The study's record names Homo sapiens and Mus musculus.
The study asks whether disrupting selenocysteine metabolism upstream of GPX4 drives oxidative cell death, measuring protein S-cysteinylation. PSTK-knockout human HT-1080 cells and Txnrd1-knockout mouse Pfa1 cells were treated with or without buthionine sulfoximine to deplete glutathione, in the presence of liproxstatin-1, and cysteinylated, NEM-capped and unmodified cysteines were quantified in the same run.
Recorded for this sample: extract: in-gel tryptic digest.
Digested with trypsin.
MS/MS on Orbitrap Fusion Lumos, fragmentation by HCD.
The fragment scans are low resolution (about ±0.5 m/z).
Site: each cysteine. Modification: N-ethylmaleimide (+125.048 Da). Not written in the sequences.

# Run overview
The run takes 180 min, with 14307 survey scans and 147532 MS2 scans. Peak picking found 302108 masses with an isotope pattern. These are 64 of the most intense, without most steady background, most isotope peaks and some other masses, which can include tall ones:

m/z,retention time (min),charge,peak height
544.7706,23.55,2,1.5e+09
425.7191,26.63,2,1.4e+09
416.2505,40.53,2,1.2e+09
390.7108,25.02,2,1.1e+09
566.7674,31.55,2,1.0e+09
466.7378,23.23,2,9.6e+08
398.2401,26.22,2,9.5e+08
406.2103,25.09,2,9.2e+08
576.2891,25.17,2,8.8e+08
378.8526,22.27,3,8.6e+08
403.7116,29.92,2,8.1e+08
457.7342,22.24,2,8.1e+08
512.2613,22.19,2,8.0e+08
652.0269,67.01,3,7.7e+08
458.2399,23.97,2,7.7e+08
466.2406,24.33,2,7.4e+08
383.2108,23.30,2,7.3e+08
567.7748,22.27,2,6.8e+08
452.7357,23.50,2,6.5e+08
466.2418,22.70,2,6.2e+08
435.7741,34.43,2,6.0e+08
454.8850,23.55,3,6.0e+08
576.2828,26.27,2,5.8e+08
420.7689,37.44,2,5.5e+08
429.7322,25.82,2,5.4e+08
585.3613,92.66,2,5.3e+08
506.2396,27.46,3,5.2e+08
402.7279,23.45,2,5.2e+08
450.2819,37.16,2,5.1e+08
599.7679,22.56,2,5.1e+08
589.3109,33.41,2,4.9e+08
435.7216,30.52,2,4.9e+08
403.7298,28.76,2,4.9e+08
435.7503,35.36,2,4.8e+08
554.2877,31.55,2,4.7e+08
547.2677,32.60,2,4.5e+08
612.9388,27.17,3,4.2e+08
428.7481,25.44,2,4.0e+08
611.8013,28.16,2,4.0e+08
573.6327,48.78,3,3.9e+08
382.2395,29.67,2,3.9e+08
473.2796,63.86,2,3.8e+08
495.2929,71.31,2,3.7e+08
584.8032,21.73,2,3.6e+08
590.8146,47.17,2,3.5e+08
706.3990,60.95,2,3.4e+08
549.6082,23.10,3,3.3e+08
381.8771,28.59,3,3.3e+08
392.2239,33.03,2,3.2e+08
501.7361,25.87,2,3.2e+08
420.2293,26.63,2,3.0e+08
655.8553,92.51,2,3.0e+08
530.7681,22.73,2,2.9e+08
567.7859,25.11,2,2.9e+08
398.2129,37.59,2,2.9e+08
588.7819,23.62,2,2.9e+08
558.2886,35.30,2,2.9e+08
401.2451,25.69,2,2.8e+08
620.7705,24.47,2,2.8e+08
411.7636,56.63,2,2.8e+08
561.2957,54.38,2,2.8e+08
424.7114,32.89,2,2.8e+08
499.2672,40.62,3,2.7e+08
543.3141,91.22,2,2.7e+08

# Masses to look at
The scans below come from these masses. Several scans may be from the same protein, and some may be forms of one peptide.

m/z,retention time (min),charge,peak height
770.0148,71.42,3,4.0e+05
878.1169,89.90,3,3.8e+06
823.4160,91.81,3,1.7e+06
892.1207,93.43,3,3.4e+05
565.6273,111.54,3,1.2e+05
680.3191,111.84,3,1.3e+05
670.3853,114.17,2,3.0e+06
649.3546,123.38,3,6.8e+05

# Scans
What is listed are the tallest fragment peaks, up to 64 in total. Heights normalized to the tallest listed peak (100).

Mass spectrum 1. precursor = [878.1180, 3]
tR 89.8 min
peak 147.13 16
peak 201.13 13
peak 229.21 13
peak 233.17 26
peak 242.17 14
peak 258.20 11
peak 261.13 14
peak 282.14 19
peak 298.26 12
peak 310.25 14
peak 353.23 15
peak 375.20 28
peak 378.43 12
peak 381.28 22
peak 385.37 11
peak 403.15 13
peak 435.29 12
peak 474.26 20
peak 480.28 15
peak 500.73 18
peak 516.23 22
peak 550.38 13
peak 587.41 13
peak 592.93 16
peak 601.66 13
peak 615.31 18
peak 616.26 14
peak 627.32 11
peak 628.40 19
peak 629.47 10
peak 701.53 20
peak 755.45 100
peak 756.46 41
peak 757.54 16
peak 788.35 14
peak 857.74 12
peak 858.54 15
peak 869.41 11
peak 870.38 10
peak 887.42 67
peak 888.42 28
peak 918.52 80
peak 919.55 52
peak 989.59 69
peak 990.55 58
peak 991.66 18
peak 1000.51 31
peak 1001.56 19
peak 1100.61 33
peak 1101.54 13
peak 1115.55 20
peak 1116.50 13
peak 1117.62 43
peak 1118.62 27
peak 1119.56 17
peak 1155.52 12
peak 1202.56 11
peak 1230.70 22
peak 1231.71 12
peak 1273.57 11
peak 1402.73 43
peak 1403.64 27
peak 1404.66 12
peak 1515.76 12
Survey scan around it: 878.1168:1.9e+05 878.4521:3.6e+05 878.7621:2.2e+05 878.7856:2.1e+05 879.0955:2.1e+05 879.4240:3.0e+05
Putative IDs: {"KEEENASVIDSAELQAYPALVVEK": "99%"}
Protein: DNA-dependent protein kinase catalytic subunit (PRKDC, P78527, Homo sapiens)
Peaks accounted for: 147.13: y1, 258.20: b2 or y2-H2O, 375.20: y3, 378.43: y7^2, 474.26: y4, 500.73: b9^2, 516.23: b4, 587.41: y5, 628.40: b12-H2O^2, 755.45: y7, 756.46: y7 M+1, 788.35: b7, 869.41: b8-H2O, 887.42: b8, 888.42: b8 M+1, 918.52: y8, 919.55: y8 M+1, 989.59: y9, 1000.51: b9, 1001.56: b9 M+1, 1100.61: y10-NH3, 1101.54: y10-NH3 M+1, 1115.55: b10, 1116.50: b10 M+1, 1117.62: y10, 1118.62: y10 M+1, 1202.56: b11, 1230.70: y11, 1231.71: y11 M+1, 1273.57: b12, 1402.73: b13, 1403.64: b13 M+1, 1515.76: b14

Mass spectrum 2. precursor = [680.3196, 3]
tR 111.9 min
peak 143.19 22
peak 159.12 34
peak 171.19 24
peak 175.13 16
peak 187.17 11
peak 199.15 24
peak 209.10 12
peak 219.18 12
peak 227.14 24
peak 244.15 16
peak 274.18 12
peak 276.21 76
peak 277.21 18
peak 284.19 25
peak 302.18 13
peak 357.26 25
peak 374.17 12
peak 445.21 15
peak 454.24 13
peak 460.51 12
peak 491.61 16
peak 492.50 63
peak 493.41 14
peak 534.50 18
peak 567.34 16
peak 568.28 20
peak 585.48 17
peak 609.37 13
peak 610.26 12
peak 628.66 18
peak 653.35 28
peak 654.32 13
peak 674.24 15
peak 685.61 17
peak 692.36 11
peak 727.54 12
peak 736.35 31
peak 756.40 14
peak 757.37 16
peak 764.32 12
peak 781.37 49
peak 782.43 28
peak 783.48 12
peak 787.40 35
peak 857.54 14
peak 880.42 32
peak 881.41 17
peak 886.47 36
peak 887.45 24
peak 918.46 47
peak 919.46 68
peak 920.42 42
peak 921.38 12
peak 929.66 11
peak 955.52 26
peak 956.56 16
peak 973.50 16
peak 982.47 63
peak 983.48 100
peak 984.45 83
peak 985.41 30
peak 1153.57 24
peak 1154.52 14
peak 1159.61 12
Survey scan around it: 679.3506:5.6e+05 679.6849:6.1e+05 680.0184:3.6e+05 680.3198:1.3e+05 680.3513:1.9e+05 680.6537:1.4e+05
Putative IDs: {"TRDDWLVSWVQSYCR": "99%"}
Protein: DNA-dependent protein kinase catalytic subunit (PRKDC, P78527, Homo sapiens)
Peaks accounted for: 159.12: imm. W, 175.13: y1, 187.17: b3^2, 653.35: y4, 654.32: y4 M+1, 674.24: b5, 764.32: y5-NH3, 781.37: y5, 782.43: y5 M+1, 787.40: b6, 880.42: y6, 881.41: y6 M+1, 886.47: b7, 887.45: b7 M+1, 955.52: b8-H2O, 956.56: b8-H2O M+1, 973.50: b8, 1153.57: y8, 1154.52: y8 M+1, 1159.61: b9

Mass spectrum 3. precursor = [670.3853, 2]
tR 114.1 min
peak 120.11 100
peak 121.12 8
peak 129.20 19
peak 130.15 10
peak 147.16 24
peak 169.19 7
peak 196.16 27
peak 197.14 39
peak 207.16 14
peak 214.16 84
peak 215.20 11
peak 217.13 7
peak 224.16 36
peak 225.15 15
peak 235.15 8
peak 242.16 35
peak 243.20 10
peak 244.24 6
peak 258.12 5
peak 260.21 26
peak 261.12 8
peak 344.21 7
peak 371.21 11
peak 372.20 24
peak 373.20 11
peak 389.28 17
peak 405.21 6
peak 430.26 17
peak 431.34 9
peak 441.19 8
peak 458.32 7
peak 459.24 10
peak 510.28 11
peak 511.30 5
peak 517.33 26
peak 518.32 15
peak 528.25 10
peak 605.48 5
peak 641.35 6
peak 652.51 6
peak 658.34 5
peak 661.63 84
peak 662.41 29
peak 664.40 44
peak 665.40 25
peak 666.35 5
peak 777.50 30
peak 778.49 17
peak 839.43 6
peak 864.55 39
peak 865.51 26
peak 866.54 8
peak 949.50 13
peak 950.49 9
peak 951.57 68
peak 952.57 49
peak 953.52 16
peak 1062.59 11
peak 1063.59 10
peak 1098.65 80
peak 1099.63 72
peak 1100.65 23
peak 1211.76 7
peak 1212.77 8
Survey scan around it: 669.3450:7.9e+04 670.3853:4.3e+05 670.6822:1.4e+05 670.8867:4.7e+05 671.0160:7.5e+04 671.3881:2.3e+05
Putative IDs: {"QLFSSLFSGILK": "99%"}
Protein: DNA-dependent protein kinase catalytic subunit (PRKDC, P78527, Homo sapiens)
Peaks accounted for: 120.11: imm. F, 129.20: y1-H2O, 147.16: y1, 214.16: a2, 224.16: b2-H2O, 242.16: b2, 260.21: y2, 371.21: b3-H2O, 372.20: b3-NH3, 389.28: b3, 430.26: y4, 458.32: b4-H2O, 459.24: b4-NH3, 517.33: y5, 658.34: b6-H2O, 661.63: precursor-H2O^2, 664.40: y6, 777.50: y7, 778.49: y7 M+1, 864.55: y8, 865.51: y8 M+1, 949.50: b9-H2O, 951.57: y9, 952.57: y9 M+1, 1062.59: b10-H2O, 1098.65: y10, 1211.76: y11

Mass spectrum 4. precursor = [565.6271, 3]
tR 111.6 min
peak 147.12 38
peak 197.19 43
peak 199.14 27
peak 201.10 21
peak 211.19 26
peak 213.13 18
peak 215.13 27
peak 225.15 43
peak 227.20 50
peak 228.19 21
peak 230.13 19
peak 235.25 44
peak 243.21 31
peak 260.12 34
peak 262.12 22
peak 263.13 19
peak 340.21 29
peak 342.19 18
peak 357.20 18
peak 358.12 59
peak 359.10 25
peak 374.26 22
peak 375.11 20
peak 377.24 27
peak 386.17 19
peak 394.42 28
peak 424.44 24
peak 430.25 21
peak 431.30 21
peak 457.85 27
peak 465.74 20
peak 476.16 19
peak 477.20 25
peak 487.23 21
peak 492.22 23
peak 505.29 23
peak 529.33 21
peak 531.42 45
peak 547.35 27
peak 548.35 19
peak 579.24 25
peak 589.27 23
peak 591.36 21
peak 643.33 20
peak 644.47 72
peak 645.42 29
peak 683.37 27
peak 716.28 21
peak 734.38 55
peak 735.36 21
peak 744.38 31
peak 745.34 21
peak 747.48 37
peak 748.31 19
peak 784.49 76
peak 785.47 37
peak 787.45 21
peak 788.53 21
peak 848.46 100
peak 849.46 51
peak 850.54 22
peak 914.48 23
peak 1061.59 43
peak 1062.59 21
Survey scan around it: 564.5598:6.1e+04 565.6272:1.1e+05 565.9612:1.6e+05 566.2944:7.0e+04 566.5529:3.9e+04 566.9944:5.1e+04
Putative IDs: {"[Acetyl]-LSDFNDITNM[Oxidation]LLLK": "90%"}
Protein: DNA-dependent protein kinase catalytic subunit (PRKDC, P78527, Homo sapiens)
Peaks accounted for: 147.12: y1, 215.13: a2, 225.15: b2-H2O, 243.21: b2, 260.12: y2, 340.21: b3-H2O, 358.12: b3, 374.26: y6^2, 424.44: b7^2, 465.74: b8-H2O^2, 477.20: a4, 487.23: b4-H2O, 505.29: b4, 716.28: b6-H2O, 734.38: b6, 735.36: b6 M+1, 747.48: y6, 748.31: y6 M+1, 848.46: y7, 849.46: y7 M+1

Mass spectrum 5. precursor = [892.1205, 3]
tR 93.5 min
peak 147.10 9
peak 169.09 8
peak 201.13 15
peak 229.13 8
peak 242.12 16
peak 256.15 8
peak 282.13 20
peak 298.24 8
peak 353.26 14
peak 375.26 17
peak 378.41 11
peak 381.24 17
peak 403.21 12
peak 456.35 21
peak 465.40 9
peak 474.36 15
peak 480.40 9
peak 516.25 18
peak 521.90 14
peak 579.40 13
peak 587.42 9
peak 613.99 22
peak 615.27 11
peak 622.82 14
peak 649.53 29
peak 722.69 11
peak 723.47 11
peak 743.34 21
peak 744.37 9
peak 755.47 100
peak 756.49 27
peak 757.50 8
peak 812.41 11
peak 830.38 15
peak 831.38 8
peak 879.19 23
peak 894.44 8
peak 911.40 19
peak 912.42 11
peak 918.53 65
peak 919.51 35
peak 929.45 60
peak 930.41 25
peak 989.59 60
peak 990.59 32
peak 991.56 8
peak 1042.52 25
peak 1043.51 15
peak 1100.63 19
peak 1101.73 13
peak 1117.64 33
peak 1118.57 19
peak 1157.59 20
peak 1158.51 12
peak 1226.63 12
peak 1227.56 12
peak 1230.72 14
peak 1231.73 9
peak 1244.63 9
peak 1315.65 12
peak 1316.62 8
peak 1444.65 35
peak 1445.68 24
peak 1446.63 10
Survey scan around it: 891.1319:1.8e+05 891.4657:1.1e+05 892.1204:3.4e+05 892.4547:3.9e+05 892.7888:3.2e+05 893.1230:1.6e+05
Putative IDs: {"[Acetyl]-KEEENASVIDSAELQAYPALVVEK": "40%"}
Protein: DNA-dependent protein kinase catalytic subunit (PRKDC, P78527, Homo sapiens), if the peptide is right
Peaks accounted for: 147.10: y1, 282.13: b2-H2O, 375.26: y3, 378.41: y7^2, 456.35: y4-H2O, 465.40: b8^2, 474.36: y4, 521.90: b9^2, 579.40: b10^2, 587.42: y5, 622.82: b11^2, 649.53: b12-H2O^2, 743.34: b6, 744.37: b6 M+1, 755.47: y7, 756.49: y7 M+1, 812.41: b7-H2O, 830.38: b7, 831.38: b7 M+1, 879.19: b16^2, 911.40: b8-H2O, 918.53: y8, 919.51: y8 M+1, 929.45: b8, 930.41: b8 M+1, 989.59: y9, 990.59: y9 M+1, 1042.52: b9, 1043.51: b9 M+1, 1100.63: y10-NH3, 1101.73: y10-NH3 M+1, 1117.64: y10, 1118.57: y10 M+1, 1157.59: b10, 1158.51: b10 M+1, 1226.63: b11-H2O, 1230.72: y11, 1231.73: y11 M+1, 1244.63: b11, 1315.65: b12, 1316.62: b12 M+1, 1444.65: b13, 1445.68: b13 M+1

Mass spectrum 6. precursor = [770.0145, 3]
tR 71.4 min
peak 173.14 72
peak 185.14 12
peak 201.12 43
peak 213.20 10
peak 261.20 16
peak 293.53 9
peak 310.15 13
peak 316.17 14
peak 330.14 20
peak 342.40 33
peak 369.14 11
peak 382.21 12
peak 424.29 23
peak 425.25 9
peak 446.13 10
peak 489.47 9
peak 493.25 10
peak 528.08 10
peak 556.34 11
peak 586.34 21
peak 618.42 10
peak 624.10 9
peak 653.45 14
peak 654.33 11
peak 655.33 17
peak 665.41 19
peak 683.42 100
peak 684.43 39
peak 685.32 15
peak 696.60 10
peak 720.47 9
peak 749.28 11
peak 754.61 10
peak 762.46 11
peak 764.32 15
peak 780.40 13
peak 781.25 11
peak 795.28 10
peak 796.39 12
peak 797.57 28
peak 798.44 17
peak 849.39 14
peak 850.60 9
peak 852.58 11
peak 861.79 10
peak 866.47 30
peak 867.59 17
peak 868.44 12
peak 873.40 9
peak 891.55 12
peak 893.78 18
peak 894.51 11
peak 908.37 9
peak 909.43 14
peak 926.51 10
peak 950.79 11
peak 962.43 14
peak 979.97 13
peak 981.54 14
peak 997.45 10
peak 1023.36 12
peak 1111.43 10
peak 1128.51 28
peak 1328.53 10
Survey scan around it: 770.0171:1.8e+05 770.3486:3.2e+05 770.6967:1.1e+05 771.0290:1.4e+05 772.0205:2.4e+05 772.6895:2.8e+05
Putative IDs: {"SLEYCSTASIDSENPPDLNK": "99%"}
Protein: DNA-dependent protein kinase catalytic subunit (PRKDC, P78527, Homo sapiens)
Peaks accounted for: 173.14: a2, 201.12: b2, 261.20: y2, 330.14: b3, 342.40: y6^2, 493.25: b4, 586.34: y5, 683.42: y6, 684.43: y6 M+1, 764.32: precursor-H2O^3, 780.40: y7-NH3 or a6, 797.57: y7, 798.44: y7 M+1, 861.79: b15^2, 908.37: y16^2, 909.43: b7, 926.51: y8, 962.43: b8-H2O, 1128.51: y10, 1328.53: y12

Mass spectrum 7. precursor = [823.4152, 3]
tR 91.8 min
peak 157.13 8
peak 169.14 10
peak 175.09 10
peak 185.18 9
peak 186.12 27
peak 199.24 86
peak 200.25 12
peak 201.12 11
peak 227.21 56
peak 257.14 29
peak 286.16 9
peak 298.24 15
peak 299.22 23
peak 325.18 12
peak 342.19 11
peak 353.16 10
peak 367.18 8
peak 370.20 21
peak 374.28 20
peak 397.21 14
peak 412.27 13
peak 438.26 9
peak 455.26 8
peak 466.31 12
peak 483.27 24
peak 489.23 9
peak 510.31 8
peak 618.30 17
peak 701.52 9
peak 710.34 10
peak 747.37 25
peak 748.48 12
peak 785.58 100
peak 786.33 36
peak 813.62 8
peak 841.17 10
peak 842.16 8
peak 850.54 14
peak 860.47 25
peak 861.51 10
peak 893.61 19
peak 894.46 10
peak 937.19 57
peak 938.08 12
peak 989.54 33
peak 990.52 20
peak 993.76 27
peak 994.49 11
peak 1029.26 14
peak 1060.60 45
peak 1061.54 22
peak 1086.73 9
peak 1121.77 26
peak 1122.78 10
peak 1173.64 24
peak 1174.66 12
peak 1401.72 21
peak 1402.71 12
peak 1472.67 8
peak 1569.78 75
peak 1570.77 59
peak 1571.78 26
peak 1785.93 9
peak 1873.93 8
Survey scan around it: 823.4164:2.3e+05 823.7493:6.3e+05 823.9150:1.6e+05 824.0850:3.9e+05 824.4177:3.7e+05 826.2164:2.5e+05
Putative IDs: {"IIANALSSEPACLAEIEEDKAR": "99%"}
Protein: DNA-dependent protein kinase catalytic subunit (PRKDC, P78527, Homo sapiens)
Peaks accounted for: 157.13: y1-H2O, 175.09: y1, 199.24: a2, 227.21: b2, 298.24: b3, 342.19: b7^2, 374.28: y3, 412.27: b4, 466.31: b5-NH3, 483.27: b5, 489.23: y4, 618.30: y5, 701.52: y11^2, 747.37: y6, 748.48: y6 M+1, 785.58: y13^2, 841.17: y14-H2O^2, 860.47: y7, 893.61: y15^2, 937.19: y16^2, 989.54: y8, 993.76: y17^2, 1029.26: y18^2, 1060.60: y9, 1061.54: y9 M+1, 1121.77: y20^2, 1173.64: y10, 1174.66: y10 M+1, 1401.72: y11, 1402.71: y11 M+1, 1472.67: y12, 1569.78: y13, 1570.77: y13 M+1, 1785.93: y15

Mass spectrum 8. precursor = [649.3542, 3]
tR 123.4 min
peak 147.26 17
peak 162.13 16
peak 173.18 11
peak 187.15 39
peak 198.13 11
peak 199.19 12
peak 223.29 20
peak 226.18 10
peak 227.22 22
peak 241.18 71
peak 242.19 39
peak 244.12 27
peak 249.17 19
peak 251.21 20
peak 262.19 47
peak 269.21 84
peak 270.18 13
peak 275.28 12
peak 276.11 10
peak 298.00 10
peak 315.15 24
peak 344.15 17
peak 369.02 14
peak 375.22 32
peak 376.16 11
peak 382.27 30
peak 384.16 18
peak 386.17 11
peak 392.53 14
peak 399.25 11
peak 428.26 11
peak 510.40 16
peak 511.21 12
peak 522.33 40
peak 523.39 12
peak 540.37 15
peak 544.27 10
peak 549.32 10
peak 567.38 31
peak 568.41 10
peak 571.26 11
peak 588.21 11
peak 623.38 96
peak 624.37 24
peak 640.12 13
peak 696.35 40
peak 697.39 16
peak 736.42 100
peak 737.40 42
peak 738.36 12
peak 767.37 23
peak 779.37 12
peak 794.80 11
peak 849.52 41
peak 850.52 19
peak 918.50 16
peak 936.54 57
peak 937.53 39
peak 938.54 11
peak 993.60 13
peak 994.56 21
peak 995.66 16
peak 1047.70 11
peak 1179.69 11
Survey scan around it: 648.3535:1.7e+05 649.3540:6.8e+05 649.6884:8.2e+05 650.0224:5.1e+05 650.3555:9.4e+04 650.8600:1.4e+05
Putative IDs: {"[Acetyl]-LLLQGEADQSLLTFIDK": "80%"}
Protein: DNA-dependent protein kinase catalytic subunit (PRKDC, P78527, Homo sapiens), if the peptide is right
Peaks accounted for: 147.26: y1, 241.18: a2, 244.12: y2-H2O, 251.21: b2-H2O, 262.19: y2, 269.21: b2, 375.22: y3, 376.16: y3 M+1, 382.27: b3, 510.40: b4, 522.33: y4, 523.39: y4 M+1, 540.37: b10-H2O^2, 549.32: b10^2 or b5-H2O, 567.38: b5, 568.41: b5 M+1, 623.38: y5, 624.37: y5 M+1, 696.35: b6, 697.39: b6 M+1, 736.42: y6, 737.40: y6 M+1, 767.37: b7, 849.52: y7, 850.52: y7 M+1, 918.50: y8-H2O, 936.54: y8, 937.53: y8 M+1, 1179.69: y10

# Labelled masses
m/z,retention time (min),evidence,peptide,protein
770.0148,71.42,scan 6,SLEYCSTASIDSENPPDLNK,PRKDC
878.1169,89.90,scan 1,KEEENASVIDSAELQAYPALVVEK,PRKDC
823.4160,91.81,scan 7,IIANALSSEPACLAEIEEDKAR,PRKDC
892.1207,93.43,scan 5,[Acetyl]-KEEENASVIDSAELQAYPALVVEK (only a guess),"PRKDC, if the peptide is right"
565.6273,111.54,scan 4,[Acetyl]-LSDFNDITNM[Oxidation]LLLK,PRKDC
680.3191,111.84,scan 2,TRDDWLVSWVQSYCR,PRKDC
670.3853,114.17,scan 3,QLFSSLFSGILK,PRKDC
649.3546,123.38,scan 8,[Acetyl]-LLLQGEADQSLLTFIDK (uncertain),"PRKDC, if the peptide is right"

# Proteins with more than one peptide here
- Scans 1, 2, 3, 4, 6 and 7: 6 peptides of DNA-dependent protein kinase catalytic subunit (PRKDC, P78527, Homo sapiens). These scans cover residues 2807-2818, 3010-3029, 3268-3282, 3336-3357, 3426-3449 and 3656-3669 of its 4128 residues. Scans 5 and 8 may belong here too.